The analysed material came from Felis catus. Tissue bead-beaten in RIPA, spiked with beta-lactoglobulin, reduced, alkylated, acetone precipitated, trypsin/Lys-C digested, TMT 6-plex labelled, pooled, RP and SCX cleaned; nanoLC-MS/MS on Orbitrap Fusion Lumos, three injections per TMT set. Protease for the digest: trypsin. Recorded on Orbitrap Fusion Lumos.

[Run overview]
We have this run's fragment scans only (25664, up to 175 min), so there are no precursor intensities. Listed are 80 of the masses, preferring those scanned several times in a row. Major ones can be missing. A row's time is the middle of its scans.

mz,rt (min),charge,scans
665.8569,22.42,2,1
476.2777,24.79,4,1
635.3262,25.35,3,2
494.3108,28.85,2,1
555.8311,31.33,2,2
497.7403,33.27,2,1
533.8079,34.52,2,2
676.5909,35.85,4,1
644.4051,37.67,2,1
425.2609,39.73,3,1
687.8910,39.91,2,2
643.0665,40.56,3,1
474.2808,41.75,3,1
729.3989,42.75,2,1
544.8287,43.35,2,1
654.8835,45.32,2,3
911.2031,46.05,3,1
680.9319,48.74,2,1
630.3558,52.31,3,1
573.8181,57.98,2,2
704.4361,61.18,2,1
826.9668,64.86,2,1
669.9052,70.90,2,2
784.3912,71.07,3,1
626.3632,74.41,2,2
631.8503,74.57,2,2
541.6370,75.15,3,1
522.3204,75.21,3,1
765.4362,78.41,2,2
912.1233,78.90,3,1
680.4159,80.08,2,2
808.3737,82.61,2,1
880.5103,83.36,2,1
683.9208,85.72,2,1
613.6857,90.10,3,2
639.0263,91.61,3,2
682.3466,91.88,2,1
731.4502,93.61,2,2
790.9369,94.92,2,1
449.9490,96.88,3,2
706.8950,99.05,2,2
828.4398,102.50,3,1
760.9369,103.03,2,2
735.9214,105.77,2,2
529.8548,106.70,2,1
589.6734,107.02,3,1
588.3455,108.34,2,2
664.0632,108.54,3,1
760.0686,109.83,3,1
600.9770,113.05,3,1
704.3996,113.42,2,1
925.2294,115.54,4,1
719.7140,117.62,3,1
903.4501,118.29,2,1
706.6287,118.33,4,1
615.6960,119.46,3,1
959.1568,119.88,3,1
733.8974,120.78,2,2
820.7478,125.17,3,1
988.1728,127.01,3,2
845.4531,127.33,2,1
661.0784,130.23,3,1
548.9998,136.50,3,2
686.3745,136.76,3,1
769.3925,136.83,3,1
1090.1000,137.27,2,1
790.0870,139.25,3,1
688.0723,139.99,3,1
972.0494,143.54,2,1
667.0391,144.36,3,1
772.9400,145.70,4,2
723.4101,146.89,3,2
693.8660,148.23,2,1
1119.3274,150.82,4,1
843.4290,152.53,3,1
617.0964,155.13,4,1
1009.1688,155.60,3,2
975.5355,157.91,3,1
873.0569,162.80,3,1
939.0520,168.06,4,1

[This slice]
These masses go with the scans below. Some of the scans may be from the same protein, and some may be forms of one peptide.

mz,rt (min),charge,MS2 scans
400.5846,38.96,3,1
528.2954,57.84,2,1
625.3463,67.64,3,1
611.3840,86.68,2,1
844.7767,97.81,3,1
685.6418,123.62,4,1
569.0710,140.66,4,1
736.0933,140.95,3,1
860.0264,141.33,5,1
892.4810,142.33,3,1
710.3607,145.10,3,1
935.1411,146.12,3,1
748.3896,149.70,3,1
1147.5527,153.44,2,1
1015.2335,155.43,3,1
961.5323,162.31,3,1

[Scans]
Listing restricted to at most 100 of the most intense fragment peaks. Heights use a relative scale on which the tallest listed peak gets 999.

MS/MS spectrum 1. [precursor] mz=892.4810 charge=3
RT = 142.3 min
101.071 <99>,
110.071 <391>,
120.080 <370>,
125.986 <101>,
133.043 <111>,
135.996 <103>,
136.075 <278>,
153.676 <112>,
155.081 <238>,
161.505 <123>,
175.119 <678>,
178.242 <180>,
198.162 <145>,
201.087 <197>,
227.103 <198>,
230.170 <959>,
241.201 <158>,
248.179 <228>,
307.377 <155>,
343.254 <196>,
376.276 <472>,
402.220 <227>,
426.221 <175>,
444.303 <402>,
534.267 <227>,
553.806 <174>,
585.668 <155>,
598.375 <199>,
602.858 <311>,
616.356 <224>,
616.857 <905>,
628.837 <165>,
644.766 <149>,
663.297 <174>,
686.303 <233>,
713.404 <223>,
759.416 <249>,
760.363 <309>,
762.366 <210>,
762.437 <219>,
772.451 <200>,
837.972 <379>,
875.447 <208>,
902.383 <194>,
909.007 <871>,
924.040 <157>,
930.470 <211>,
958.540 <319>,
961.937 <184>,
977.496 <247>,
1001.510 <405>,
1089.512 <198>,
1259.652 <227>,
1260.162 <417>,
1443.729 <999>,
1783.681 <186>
Peptide call: [+229.1629]-GDC[+57.0215]TVLK[+229.1629]PTLMAAVPEIMDR (prob. 99%)
Assigned peaks:
- 175.119: y1
- 534.267: y4
- 760.363: y6
- 930.470: y8
- 1001.510: y9
- 1443.729: y13
- 402.220: b2
- 663.297: b4
- 762.366: b5
- 875.447: b6
- 616.857: b7^2
- 772.451: b10^2
- 837.972: b11^2
- 909.007: b13^2
- 958.540: b14^2
- 133.043: C(cam) immonium
- 230.170: tag ion

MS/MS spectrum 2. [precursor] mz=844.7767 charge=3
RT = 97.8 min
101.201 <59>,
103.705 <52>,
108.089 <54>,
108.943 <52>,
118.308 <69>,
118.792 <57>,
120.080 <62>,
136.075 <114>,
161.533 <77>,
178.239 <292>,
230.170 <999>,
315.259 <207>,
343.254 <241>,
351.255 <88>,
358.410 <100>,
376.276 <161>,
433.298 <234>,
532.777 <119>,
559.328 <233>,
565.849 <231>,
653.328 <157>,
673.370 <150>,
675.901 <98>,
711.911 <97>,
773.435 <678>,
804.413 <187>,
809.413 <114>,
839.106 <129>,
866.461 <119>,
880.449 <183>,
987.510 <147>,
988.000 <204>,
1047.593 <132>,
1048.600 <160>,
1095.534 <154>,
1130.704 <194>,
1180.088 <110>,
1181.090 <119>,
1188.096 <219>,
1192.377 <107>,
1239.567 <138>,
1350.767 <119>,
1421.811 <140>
Peptide call: [+229.1629]-ITDNMFC[+57.0215]AGYK[+229.1629]PNEGK[+229.1629] (prob. 99%)
Assigned peaks:
- 376.276: y1
- 433.298: y2
- 773.435: y5
- 1130.704: y6
- 565.849: y6^2
- 1350.767: y8
- 675.901: y8^2
- 1421.811: y9
- 987.510: y13^2
- 1095.534: y15^2
- 343.254: b1
- 559.328: b3
- 673.370: b4
- 804.413: b5
- 1239.567: b9
- 880.449: b11^2
- 315.259: a1
- 839.106: precursor-NH3^3
- 120.080: F immonium
- 136.075: Y immonium
- 230.170: tag ion

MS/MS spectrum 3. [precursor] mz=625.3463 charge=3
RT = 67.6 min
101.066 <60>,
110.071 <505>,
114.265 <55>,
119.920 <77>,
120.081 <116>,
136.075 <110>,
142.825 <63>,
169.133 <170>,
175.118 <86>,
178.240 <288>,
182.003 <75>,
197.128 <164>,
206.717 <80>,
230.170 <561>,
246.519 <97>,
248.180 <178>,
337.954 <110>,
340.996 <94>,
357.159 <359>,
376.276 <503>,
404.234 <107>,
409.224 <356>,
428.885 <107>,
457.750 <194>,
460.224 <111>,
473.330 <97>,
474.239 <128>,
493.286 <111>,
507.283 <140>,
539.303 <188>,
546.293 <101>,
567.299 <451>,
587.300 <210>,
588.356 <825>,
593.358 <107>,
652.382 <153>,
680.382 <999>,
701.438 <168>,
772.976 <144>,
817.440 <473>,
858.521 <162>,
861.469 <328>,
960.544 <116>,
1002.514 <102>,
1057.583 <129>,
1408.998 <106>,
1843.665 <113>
Peptide call: [+229.1629]-SSYIHPVC[+57.0215]LPDK[+229.1629] (prob. 99%)
Assigned peaks:
- 376.276: y1
- 588.356: y3
- 701.438: y4
- 861.469: y5
- 960.544: y6
- 1057.583: y7
- 404.234: b2
- 567.299: b3
- 680.382: b4
- 817.440: b5
- 409.224: b5^2
- 457.750: b6^2
- 507.283: b7^2
- 587.300: b8^2
- 539.303: a3
- 652.382: a4
- 169.133: internal PV-CO
- 197.128: internal PV
- 357.159: internal PVC[+57.0215]
- 110.071: H immonium
- 136.075: Y immonium
- 230.170: tag ion

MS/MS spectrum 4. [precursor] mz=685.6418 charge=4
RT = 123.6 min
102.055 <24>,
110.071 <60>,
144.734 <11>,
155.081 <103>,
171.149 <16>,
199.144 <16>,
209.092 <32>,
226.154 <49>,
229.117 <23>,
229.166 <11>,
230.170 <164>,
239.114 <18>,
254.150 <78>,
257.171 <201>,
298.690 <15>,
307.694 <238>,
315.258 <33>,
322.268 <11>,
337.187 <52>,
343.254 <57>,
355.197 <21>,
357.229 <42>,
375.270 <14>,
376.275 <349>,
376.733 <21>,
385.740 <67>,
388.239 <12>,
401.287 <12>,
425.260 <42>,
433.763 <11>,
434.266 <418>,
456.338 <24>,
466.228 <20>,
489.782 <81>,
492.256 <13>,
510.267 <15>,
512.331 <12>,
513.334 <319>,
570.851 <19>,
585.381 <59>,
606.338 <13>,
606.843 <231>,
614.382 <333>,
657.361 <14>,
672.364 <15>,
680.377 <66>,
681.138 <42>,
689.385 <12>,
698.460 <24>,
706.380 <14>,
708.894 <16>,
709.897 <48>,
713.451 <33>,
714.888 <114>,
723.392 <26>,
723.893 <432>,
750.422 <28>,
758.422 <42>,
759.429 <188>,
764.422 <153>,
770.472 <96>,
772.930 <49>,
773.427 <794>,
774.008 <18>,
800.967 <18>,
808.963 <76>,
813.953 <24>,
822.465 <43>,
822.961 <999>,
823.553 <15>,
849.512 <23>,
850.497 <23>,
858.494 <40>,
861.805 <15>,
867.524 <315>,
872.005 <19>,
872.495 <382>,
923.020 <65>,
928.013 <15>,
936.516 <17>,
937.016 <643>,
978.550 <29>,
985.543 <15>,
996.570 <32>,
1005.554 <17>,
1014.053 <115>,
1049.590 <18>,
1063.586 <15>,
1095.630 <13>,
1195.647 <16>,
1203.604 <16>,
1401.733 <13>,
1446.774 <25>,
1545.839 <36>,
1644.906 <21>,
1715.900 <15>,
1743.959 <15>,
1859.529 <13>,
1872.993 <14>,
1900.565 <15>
Peptide call: [+229.1629]-ILELNREDFSVVVEPGVTHK[+229.1629] (prob. 99%)
Assigned peaks:
- 376.275: y1
- 513.334: y2
- 257.171: y2^2
- 614.382: y3
- 307.694: y3^2
- 713.451: y4
- 357.229: y4^2
- 770.472: y5
- 385.740: y5^2
- 867.524: y6
- 434.266: y6^2
- 996.570: y7
- 1095.630: y8
- 343.254: b1
- 456.338: b2
- 585.381: b3
- 698.460: b4
- 606.843: b8^2
- 680.377: b9^2
- 1446.774: b10
- 723.893: b10^2
- 1545.839: b11
- 773.427: b11^2
- 1644.906: b12
- 822.961: b12^2
- 872.495: b13^2
- 937.016: b14^2
- 985.543: b15^2
- 1014.053: b16^2
- 1063.586: b17^2
- 298.690: y3-H2O^2
- 376.733: y5-H2O^2
- 849.512: y6-H2O
- 850.497: y6-NH3
- 425.260: y6-H2O^2
- 978.550: y7-H2O
- 489.782: y7-H2O^2
- 1195.647: b8-NH3
- 714.888: b10-H2O^2
- 764.422: b11-H2O^2
- 813.953: b12-H2O^2
- 928.013: b14-H2O^2
- 315.258: a1
- 681.138: precursor-H2O^4
- 155.081: internal PG
- 171.149: internal VV-CO
- 199.144: internal VV
- 229.117: internal VE
- 239.114: internal TH
- 254.150: internal PGV
- 355.197: internal PGVT
- 492.256: internal PGVTH
- 102.055: E immonium
- 110.071: H immonium
- 230.170: tag ion

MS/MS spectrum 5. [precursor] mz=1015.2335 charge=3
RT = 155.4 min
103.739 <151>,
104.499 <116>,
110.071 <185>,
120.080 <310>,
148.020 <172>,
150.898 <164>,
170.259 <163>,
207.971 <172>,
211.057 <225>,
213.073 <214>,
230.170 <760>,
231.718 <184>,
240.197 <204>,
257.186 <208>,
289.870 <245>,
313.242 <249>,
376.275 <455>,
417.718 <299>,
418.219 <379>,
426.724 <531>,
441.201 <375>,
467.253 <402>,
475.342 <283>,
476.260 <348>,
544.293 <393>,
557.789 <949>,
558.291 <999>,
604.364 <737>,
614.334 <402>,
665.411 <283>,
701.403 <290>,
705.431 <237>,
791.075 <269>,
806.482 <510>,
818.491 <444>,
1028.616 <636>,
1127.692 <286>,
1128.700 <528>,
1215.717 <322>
Peptide call: [+229.1629]-ESHPATVYILFSDLNPLVTLGGNK[+229.1629] (prob. 90%)
Assigned peaks:
- 376.275: y1
- 604.364: y4
- 818.491: y6
- 1127.692: y9
- 426.724: b6^2
- 476.260: b7^2
- 557.789: b8^2
- 614.334: b9^2
- 417.718: b6-H2O^2
- 467.253: b7-H2O^2
- 110.071: H immonium
- 120.080: F immonium
- 230.170: tag ion
- 558.291: b8^2 13C

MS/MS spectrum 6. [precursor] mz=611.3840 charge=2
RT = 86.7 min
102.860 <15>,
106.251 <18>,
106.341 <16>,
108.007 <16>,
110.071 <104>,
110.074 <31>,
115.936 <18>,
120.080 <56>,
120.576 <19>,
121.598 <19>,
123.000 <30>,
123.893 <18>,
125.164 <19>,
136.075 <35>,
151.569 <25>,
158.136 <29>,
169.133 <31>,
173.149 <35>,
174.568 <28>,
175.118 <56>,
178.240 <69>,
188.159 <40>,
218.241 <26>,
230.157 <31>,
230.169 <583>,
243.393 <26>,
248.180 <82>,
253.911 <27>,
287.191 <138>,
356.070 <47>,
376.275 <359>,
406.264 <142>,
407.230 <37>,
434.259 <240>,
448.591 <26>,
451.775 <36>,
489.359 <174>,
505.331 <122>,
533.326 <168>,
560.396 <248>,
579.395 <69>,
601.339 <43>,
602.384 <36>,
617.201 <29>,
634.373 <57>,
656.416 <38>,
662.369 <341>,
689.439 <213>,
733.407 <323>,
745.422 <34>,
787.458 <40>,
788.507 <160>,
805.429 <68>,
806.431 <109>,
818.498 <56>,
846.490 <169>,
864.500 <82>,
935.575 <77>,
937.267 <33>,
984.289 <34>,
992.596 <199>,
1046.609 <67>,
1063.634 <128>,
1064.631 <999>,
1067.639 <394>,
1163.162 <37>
Peptide call: [+229.1629]-GFVEALK[+229.1629] (prob. 99%)
Assigned peaks:
- 376.275: y1
- 489.359: y2
- 560.396: y3
- 689.439: y4
- 788.507: y5
- 935.575: y6
- 287.191: b1
- 434.259: b2
- 533.326: b3
- 662.369: b4
- 733.407: b5
- 846.490: b6
- 406.264: a2
- 505.331: a3
- 634.373: a4
- 818.498: a6
- 120.080: F immonium
- 230.169: tag ion

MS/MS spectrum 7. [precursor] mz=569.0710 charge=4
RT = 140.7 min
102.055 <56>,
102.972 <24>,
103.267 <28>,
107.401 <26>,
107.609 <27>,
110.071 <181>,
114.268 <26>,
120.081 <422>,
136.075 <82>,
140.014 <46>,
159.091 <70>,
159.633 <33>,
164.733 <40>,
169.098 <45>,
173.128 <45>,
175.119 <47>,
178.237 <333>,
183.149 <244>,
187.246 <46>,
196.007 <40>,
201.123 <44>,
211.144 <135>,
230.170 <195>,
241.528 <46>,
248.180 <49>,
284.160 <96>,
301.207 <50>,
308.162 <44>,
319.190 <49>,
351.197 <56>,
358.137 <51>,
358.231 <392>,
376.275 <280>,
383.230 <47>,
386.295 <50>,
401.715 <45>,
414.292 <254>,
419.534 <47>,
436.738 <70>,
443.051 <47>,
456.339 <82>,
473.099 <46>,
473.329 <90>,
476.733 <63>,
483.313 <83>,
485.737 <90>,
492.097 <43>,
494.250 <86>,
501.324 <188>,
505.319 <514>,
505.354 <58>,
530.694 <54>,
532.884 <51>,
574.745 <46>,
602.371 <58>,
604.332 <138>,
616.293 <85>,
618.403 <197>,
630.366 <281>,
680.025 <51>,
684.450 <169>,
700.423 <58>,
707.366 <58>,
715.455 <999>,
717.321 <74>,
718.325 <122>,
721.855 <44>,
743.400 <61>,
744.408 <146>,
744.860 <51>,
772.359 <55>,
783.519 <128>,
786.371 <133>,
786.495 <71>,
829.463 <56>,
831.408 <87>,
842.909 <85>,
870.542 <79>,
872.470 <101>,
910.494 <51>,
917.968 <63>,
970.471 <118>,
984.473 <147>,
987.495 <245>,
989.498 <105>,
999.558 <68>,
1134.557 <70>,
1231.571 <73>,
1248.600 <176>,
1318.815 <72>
Peptide call: [+229.1629]-ALSENQDFNPLVPLEK[+229.1629] picked at isotope +1 (prob. 99%)
Assigned peaks:
- 376.275: y1
- 505.319: y2
- 618.403: y3
- 715.455: y4
- 358.231: y4^2
- 301.207: b1
- 414.292: b2
- 501.324: b3
- 630.366: b4
- 744.408: b5
- 872.470: b6
- 987.495: b7
- 1134.557: b8
- 1248.600: b9
- 483.313: b3-H2O
- 970.471: b7-NH3
- 1231.571: b9-NH3
- 386.295: a2
- 473.329: a3
- 602.371: a4
- 173.128: internal LS-CO
- 183.149: internal PL-CO
- 201.123: internal LS
- 211.144: internal PL
- 358.137: internal NQD
- 102.055: E immonium
- 120.081: F immonium
- 230.170: tag ion

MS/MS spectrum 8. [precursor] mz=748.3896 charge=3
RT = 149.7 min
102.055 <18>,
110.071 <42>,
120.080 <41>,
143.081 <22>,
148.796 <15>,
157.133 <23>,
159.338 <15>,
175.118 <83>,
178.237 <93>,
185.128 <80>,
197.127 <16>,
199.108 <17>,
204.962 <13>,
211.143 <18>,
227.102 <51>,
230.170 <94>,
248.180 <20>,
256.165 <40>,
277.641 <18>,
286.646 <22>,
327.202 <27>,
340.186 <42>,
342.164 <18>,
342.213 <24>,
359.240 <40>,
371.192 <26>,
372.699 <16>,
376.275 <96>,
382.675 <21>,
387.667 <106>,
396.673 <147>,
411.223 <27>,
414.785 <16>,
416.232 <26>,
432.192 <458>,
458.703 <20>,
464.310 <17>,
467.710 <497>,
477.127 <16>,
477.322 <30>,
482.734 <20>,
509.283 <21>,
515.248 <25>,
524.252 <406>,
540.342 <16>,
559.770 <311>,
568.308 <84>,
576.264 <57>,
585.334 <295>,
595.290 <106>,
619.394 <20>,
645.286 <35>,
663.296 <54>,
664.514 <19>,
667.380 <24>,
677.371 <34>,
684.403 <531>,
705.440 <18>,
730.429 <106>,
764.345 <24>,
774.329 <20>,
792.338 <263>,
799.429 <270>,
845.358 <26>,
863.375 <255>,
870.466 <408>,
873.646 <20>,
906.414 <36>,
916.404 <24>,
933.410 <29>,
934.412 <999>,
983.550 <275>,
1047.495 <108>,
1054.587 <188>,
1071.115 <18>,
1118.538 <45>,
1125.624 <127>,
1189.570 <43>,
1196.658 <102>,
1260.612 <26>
Peptide call: [+229.1629]-GEC[+57.0215]SEAALAAALADVPELAR (prob. 99%)
Assigned peaks:
- 175.118: y1
- 359.240: y3
- 585.334: y5
- 684.403: y6
- 799.429: y7
- 870.466: y8
- 983.550: y9
- 1054.587: y10
- 1125.624: y11
- 1196.658: y12
- 416.232: b2
- 576.264: b3
- 663.296: b4
- 792.338: b5
- 863.375: b6
- 934.412: b7
- 1047.495: b8
- 1118.538: b9
- 1189.570: b10
- 1260.612: b11
- 342.213: y3-NH3
- 568.308: y5-NH3
- 667.380: y6-NH3
- 645.286: b4-H2O
- 774.329: b5-H2O
- 845.358: b6-H2O
- 916.404: b7-H2O
- 764.345: a5
- 906.414: a7
- 143.081: internal AA
- 157.133: internal AL-CO
- 185.128: internal AL
- 197.127: internal VP
- 199.108: internal PE-CO
- 227.102: internal PE
- 256.165: internal AAL
- 327.202: internal AALA
- 340.186: internal PEL
- 371.192: internal ALAD
- 411.223: internal PELA
- 102.055: E immonium
- 230.170: tag ion

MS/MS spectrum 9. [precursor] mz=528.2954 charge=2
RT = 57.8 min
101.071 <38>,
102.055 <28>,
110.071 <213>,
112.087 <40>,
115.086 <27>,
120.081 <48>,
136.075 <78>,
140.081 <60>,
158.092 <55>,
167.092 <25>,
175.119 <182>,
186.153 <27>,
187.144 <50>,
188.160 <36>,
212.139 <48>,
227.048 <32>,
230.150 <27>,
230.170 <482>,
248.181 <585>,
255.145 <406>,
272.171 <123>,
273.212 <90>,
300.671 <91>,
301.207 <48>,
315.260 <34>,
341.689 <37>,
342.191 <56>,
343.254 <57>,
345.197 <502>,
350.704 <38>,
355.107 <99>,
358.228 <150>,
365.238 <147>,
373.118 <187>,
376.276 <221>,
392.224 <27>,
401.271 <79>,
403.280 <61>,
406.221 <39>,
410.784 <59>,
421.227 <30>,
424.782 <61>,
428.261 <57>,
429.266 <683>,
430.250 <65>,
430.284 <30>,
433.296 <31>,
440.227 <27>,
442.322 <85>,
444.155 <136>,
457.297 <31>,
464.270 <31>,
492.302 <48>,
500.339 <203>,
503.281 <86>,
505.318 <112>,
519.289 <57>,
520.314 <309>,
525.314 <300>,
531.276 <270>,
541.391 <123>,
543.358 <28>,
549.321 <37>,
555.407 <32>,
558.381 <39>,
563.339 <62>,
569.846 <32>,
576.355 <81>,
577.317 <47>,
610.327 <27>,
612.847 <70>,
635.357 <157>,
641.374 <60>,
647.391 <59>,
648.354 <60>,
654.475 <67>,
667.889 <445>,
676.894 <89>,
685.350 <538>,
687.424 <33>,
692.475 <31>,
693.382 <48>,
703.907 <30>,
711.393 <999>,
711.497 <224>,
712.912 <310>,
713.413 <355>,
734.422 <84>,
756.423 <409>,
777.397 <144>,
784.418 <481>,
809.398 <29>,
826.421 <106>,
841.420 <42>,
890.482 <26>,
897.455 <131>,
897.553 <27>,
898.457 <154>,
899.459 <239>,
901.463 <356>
Peptide call: [+229.1629]-DWPGVPR (prob. 99%)
Assigned peaks:
- 175.119: y1
- 272.171: y2
- 428.261: y4
- 525.314: y5
- 711.393: y6
- 345.197: b1
- 531.276: b2
- 685.350: b4
- 784.418: b5
- 158.092: y1-NH3
- 255.145: y2-NH3
- 503.281: a2
- 756.423: a5
- 519.289: precursor-H2O^2
- 440.227: internal WPGV
- 112.087: R-NH3 immonium
- 230.170: tag ion

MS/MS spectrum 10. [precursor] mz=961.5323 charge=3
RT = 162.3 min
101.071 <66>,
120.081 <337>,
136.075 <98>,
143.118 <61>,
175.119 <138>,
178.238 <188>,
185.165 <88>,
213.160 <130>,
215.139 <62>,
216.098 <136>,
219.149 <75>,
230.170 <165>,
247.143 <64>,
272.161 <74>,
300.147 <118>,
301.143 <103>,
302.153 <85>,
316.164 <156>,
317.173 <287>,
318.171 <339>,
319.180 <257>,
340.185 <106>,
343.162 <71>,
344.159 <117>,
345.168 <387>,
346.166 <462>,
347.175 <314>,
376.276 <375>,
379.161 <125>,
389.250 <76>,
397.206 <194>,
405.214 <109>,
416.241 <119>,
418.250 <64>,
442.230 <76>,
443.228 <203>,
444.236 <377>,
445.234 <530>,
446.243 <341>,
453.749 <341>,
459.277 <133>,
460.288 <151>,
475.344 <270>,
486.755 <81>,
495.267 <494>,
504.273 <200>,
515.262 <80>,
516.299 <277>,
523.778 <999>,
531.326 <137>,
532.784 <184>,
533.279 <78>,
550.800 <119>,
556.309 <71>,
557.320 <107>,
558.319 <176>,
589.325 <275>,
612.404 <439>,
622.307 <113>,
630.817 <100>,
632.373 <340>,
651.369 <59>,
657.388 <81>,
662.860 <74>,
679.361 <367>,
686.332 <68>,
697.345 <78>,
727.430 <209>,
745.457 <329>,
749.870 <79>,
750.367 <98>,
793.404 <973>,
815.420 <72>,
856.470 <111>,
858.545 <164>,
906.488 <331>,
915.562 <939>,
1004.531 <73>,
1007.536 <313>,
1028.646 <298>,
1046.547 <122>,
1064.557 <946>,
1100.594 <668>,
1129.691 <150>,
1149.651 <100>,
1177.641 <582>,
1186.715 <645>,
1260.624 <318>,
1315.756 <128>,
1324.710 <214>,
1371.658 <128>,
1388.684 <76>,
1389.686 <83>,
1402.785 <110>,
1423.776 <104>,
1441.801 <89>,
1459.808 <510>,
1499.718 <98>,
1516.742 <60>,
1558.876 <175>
Peptide call: [+229.1629]-SAAGYNLTGLFVGSEGTLGLITAATLR (prob. 99%)
Assigned peaks:
- 175.119: y1
- 389.250: y3
- 460.288: y4
- 531.326: y5
- 632.373: y6
- 745.457: y7
- 858.545: y8
- 915.562: y9
- 1028.646: y10
- 1129.691: y11
- 1186.715: y12
- 1315.756: y13
- 1402.785: y14
- 1459.808: y15
- 1558.876: y16
- 459.277: b3
- 516.299: b4
- 679.361: b5
- 793.404: b6
- 906.488: b7
- 1007.536: b8
- 1064.557: b9
- 1177.641: b10
- 1324.710: b11
- 1423.776: b12
- 1441.801: y15-H2O
- 1046.547: b9-H2O
- 651.369: a5
- 1149.651: a10
- 215.139: internal LT
- 219.149: internal FV-CO
- 247.143: internal FV
- 272.161: internal LTG
- 120.081: F immonium
- 136.075: Y immonium
- 230.170: tag ion

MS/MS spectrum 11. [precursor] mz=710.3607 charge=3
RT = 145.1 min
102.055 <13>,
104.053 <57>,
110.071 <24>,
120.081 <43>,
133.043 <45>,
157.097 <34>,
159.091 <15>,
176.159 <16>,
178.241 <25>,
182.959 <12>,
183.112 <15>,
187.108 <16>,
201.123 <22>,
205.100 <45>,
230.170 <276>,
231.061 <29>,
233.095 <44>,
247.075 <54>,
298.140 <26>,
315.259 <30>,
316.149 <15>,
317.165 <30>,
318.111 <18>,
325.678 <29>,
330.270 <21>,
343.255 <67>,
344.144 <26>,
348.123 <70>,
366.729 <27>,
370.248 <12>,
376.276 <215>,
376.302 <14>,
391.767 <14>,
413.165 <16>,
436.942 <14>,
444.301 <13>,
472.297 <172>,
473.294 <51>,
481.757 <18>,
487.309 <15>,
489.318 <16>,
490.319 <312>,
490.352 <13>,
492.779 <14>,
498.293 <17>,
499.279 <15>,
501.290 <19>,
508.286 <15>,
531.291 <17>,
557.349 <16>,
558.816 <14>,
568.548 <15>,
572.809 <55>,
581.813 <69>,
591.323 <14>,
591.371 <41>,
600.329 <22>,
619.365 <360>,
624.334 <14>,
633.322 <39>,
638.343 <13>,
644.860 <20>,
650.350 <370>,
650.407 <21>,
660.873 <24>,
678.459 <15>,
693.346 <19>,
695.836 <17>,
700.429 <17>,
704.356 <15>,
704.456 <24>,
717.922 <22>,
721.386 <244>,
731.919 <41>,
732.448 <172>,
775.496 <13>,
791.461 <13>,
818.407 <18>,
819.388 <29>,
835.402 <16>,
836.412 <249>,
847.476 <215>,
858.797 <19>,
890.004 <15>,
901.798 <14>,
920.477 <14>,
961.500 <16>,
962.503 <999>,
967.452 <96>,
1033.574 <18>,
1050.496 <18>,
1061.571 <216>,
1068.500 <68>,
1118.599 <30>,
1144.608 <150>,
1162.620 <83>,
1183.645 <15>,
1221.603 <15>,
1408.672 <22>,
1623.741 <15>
Peptide call: [+229.1629]-IEFLDDVTMDAC[+57.0215]NK[+229.1629] (prob. 99%)
Assigned peaks:
- 376.276: y1
- 490.319: y2
- 650.350: y3
- 325.678: y3^2
- 721.386: y4
- 836.412: y5
- 967.452: y6
- 1068.500: y7
- 343.255: b1
- 472.297: b2
- 619.365: b3
- 732.448: b4
- 847.476: b5
- 962.503: b6
- 1061.571: b7
- 1162.620: b8
- 473.294: y2-NH3
- 633.322: y3-NH3
- 317.165: y3-NH3^2
- 818.407: y5-H2O
- 819.388: y5-NH3
- 1050.496: y7-H2O
- 1144.608: b8-H2O
- 315.259: a1
- 444.301: a2
- 591.371: a3
- 704.456: a4
- 1033.574: a7
- 704.356: precursor-H2O^3
- 183.112: internal VT-H2O
- 201.123: internal VT
- 205.100: internal TM-CO
- 231.061: internal DD
- 233.095: internal TM
- 247.075: internal MD
- 298.140: internal DVT-H2O
- 316.149: internal DVT
- 318.111: internal MDA
- 344.144: internal LDD
- 348.123: internal TMD
- 102.055: E immonium
- 104.053: M immonium
- 120.081: F immonium
- 133.043: C(cam) immonium
- 230.170: tag ion

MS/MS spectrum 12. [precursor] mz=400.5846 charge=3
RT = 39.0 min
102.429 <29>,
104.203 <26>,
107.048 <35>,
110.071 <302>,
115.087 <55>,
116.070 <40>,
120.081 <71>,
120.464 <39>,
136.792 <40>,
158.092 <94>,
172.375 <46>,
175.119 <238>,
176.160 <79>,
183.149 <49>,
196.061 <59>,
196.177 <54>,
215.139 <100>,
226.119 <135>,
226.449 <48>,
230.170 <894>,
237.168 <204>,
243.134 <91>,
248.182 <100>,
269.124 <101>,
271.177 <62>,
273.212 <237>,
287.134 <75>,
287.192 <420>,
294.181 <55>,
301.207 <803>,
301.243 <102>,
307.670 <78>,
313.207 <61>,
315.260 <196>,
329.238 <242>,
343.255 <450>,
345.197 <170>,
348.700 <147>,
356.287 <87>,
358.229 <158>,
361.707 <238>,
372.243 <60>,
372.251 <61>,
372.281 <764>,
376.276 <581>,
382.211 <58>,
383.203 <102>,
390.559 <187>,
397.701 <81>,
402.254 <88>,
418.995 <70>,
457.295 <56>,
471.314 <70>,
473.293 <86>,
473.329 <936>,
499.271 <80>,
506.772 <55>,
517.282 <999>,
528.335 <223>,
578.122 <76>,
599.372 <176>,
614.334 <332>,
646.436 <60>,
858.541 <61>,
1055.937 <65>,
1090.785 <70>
Peptide call: [+229.1629]-ATDPLPK[+229.1629] (prob. 98%)
Assigned peaks:
- 376.276: y1
- 473.329: y2
- 237.168: y2^2
- 301.207: b1
- 402.254: b2
- 517.282: b3
- 614.334: b4
- 499.271: b3-H2O
- 273.212: a1
- 230.170: tag ion

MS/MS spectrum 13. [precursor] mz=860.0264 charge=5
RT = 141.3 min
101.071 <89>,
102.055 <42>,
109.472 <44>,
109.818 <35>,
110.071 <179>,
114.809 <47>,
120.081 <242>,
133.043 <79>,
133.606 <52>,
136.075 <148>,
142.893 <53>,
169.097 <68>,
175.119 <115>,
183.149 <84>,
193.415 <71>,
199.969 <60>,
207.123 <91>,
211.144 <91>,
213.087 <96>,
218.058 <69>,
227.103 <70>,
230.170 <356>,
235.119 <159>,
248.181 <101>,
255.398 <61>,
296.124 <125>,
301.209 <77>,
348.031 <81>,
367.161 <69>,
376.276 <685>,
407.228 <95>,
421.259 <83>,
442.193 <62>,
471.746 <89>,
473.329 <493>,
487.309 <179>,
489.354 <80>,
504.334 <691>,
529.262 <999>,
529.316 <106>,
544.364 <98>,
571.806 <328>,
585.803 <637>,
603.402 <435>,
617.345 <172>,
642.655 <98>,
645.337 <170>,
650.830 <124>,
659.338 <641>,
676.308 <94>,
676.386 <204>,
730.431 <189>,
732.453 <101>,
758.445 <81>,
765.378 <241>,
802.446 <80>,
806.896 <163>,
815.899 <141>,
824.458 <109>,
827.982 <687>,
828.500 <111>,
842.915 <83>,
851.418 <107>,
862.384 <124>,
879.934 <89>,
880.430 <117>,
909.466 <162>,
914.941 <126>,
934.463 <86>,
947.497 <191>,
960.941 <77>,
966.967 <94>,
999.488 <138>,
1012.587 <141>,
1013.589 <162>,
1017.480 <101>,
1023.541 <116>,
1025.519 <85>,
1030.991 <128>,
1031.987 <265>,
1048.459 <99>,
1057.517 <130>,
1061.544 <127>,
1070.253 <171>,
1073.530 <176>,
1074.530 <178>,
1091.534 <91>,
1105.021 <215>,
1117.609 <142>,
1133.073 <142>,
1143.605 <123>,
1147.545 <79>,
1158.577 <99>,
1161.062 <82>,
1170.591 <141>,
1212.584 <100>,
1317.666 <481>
Peptide call: [+229.1629]-AVEFHEDLFPDTAGC[+57.0215]IPASDPHAWWVGSNQQVQK[+229.1629] picked at isotope +1 (prob. 99%)
Assigned peaks:
- 376.276: y1
- 504.334: y2
- 603.402: y3
- 1117.609: y8
- 947.497: y14^2
- 301.209: b1
- 529.316: b3
- 676.386: b4
- 407.228: b5^2
- 471.746: b6^2
- 1057.517: b7
- 529.262: b7^2
- 1170.591: b8
- 585.803: b8^2
- 1317.666: b9
- 659.338: b9^2
- 765.378: b11^2
- 815.899: b12^2
- 851.418: b13^2
- 879.934: b14^2
- 487.309: y2-NH3
- 806.896: b12-H2O^2
- 1091.534: b18-H2O^2
- 1074.530: precursor^4
- 169.097: internal PA
- 183.149: internal IP-CO
- 207.123: internal PH-CO
- 211.144: internal IP
- 213.087: internal PD
- 218.058: internal GC[+57.0215]
- 235.119: internal PH
- 442.193: internal PDTAG
- 101.071: Q immonium
- 102.055: E immonium
- 110.071: H immonium
- 120.081: F immonium
- 133.043: C(cam) immonium
- 230.170: tag ion
- 880.430: b14^2 13C

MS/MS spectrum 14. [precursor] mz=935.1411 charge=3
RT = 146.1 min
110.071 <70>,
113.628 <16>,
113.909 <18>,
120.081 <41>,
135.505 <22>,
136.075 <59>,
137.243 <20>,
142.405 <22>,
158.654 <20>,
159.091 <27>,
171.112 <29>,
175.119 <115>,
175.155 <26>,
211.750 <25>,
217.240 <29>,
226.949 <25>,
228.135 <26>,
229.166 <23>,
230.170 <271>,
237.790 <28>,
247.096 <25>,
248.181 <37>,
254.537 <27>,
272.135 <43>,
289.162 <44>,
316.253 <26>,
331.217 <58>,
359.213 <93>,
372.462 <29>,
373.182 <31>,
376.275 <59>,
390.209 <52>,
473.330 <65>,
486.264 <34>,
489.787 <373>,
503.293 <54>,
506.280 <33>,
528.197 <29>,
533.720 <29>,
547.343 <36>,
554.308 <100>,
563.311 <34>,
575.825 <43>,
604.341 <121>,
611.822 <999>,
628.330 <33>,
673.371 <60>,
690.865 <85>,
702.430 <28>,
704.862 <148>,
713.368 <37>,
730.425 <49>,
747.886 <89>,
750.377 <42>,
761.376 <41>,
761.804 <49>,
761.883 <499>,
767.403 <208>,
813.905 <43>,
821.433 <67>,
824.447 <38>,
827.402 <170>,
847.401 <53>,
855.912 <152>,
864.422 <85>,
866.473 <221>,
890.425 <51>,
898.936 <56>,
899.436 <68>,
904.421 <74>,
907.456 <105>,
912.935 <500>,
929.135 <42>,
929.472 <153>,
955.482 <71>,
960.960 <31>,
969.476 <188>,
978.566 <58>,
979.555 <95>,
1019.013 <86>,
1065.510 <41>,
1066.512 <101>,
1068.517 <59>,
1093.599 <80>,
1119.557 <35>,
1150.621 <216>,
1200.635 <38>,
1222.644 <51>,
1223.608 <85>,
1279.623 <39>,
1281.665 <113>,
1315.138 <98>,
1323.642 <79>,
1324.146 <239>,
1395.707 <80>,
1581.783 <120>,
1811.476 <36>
Peptide call: [+229.1629]-EFK[+229.1629]DEDWNMGNIVYTLTNR (prob. 99%)
Assigned peaks:
- 175.119: y1
- 289.162: y2
- 390.209: y3
- 503.293: y4
- 604.341: y5
- 767.403: y6
- 866.473: y7
- 979.555: y8
- 1093.599: y9
- 1150.621: y10
- 1281.665: y11
- 1395.707: y12
- 1581.783: y13
- 359.213: b1
- 506.280: b2
- 978.566: b4
- 489.787: b4^2
- 554.308: b5^2
- 1222.644: b6
- 611.822: b6^2
- 704.862: b7^2
- 761.883: b8^2
- 827.402: b9^2
- 855.912: b10^2
- 912.935: b11^2
- 969.476: b12^2
- 1019.013: b13^2
- 272.135: y2-NH3
- 373.182: y3-NH3
- 486.264: y4-NH3
- 750.377: y6-NH3
- 847.401: b10-NH3^2
- 904.421: b11-NH3^2
- 960.960: b12-NH3^2
- 331.217: a1
- 929.135: precursor-H2O^3
- 929.472: precursor-NH3^3
- 228.135: internal NI
- 120.081: F immonium
- 136.075: Y immonium
- 159.091: W immonium
- 230.170: tag ion

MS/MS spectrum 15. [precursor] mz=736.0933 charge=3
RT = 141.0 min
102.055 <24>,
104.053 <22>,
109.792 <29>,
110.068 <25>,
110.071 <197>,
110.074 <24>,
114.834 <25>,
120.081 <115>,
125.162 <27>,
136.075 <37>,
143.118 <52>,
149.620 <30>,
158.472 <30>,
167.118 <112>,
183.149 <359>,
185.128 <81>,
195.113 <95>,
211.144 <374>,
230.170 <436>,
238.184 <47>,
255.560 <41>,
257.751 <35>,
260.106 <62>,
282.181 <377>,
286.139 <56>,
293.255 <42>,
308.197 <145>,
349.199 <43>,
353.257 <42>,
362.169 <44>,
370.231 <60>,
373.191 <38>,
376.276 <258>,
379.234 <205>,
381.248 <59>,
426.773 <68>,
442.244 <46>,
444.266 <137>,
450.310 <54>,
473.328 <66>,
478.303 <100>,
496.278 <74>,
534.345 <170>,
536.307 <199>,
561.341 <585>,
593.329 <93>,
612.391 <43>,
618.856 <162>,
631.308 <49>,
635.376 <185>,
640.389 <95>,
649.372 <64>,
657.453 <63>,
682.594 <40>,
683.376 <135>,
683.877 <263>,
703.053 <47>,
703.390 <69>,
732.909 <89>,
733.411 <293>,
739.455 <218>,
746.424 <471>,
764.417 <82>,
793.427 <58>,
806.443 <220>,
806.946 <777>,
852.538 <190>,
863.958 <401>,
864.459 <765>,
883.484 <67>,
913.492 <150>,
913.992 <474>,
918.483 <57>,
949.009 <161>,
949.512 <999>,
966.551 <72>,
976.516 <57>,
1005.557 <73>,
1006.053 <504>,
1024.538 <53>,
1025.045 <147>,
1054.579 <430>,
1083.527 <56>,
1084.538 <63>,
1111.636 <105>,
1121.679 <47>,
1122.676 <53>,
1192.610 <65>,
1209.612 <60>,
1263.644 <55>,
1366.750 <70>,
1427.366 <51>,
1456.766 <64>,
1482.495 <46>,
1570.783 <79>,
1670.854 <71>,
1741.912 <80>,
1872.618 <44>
Peptide call: [+229.1629]-VDPVVIMQVIHPDGTK[+229.1629] (prob. 90%)
Assigned peaks:
- 376.276: y1
- 534.345: y3
- 649.372: y4
- 746.424: y5
- 883.484: y6
- 442.244: y6^2
- 444.266: b2
- 640.389: b4
- 739.455: b5
- 852.538: b6
- 1111.636: b8
- 612.391: a4
- 104.053: M immonium
- 110.071: H immonium
- 230.170: tag ion

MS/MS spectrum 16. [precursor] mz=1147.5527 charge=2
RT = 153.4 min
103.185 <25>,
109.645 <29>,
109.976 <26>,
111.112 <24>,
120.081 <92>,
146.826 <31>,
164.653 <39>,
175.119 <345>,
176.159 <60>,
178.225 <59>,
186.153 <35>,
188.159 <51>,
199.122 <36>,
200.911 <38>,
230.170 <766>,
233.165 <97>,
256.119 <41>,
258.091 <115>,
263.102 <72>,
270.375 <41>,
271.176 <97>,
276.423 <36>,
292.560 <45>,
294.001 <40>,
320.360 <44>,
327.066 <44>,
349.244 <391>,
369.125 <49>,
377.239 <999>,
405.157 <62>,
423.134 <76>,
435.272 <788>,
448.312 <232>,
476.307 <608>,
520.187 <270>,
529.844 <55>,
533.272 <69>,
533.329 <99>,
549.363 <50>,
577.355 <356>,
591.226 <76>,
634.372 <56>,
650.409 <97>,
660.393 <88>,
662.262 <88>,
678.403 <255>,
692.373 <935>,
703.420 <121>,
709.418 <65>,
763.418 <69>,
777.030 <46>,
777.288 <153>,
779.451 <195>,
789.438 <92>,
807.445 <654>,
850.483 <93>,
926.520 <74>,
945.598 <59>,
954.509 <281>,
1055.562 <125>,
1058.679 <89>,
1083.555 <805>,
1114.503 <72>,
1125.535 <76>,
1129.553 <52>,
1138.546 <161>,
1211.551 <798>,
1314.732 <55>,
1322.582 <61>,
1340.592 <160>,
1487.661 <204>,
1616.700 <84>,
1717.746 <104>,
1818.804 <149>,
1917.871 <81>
Peptide call: [+229.1629]-FVTTEFEPC[+57.0215]FDAADFIR (prob. 99%)
Assigned peaks:
- 175.119: y1
- 435.272: y3
- 692.373: y6
- 1114.503: y9
- 1211.551: y10
- 1340.592: y11
- 1487.661: y12
- 1616.700: y13
- 1717.746: y14
- 1818.804: y15
- 1917.871: y16
- 377.239: b1
- 476.307: b2
- 577.355: b3
- 678.403: b4
- 807.445: b5
- 954.509: b6
- 1083.555: b7
- 271.176: y2-NH3
- 533.272: y4-NH3
- 1322.582: y11-H2O
- 660.393: b4-H2O
- 789.438: b5-H2O
- 349.244: a1
- 448.312: a2
- 549.363: a3
- 650.409: a4
- 779.451: a5
- 926.520: a6
- 1055.562: a7
- 1138.546: precursor-H2O^2
- 258.091: internal PC[+57.0215]
- 263.102: internal FD
- 405.157: internal PC[+57.0215]F
- 423.134: internal C[+57.0215]FD
- 520.187: internal PC[+57.0215]FD
- 591.226: internal PC[+57.0215]FDA
- 662.262: internal PC[+57.0215]FDAA
- 120.081: F immonium
- 230.170: tag ion

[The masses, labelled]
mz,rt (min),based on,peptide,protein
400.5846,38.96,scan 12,[+229.1629]-ATDPLPK[+229.1629],GATM
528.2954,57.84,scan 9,[+229.1629]-DWPGVPR,VTN
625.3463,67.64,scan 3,[+229.1629]-SSYIHPVC[+57.0215]LPDK[+229.1629],Prothrombin (A0ABI7XSQ2)
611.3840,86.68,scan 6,[+229.1629]-GFVEALK[+229.1629],LDHD
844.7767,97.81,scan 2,[+229.1629]-ITDNMFC[+57.0215]AGYK[+229.1629]PNEGK[+229.1629],Prothrombin (A0ABI7XSQ2)
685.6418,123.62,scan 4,[+229.1629]-ILELNREDFSVVVEPGVTHK[+229.1629],LDHD
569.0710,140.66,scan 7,[+229.1629]-ALSENQDFNPLVPLEK[+229.1629] picked at isotope +1,Prothrombin (A0ABI7XSQ2)
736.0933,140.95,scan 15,[+229.1629]-VDPVVIMQVIHPDGTK[+229.1629],NUDT12
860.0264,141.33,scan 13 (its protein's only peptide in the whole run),[+229.1629]-AVEFHEDLFPDTAGC[+57.0215]IPASDPHAWWVGSNQQVQK[+229.1629] picked at isotope +1,Coronin (A0ABI7WHQ9) (rests on one peptide)
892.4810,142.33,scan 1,[+229.1629]-GDC[+57.0215]TVLK[+229.1629]PTLMAAVPEIMDR,ACSL4
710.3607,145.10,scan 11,[+229.1629]-IEFLDDVTMDAC[+57.0215]NK[+229.1629],LDHD
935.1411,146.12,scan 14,[+229.1629]-EFK[+229.1629]DEDWNMGNIVYTLTNR,GBE1
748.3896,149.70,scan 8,[+229.1629]-GEC[+57.0215]SEAALAAALADVPELAR,GBE1
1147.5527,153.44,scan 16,[+229.1629]-FVTTEFEPC[+57.0215]FDAADFIR,GATM
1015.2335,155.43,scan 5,[+229.1629]-ESHPATVYILFSDLNPLVTLGGNK[+229.1629],NUDT12
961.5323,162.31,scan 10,[+229.1629]-SAAGYNLTGLFVGSEGTLGLITAATLR,LDHD

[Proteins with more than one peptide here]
- Scans 2, 3 and 7: 3 peptides of Prothrombin (F2, A0ABI7XSQ2). These scans cover residues 245-260, 475-486 and 544-559 of its 622 residues.
- Scans 4, 6, 10 and 11: 4 peptides of D-lactate dehydrogenase (cytochrome) (LDHD, A0ABI7W2A6). These scans cover residues 31-37, 123-142, 236-262 and 300-313 of its 508 residues.
- Scans 5 and 15: 2 peptides of NAD-capped RNA hydrolase NUDT12 (NUDT12, A0ABI7Z6I1). These scans cover residues 143-166 and 320-335 of its 461 residues.
- Scans 8 and 14: 2 peptides of 1,4-alpha-glucan-branching enzyme (GBE1, Q6T308). These scans cover residues 8-27 and 446-464 of its 699 residues.
- Scans 12 and 16: 2 peptides of Glycine amidinotransferase (GATM, A0ABI8A4C5). These scans cover residues 88-94 and 276-292 of its 455 residues.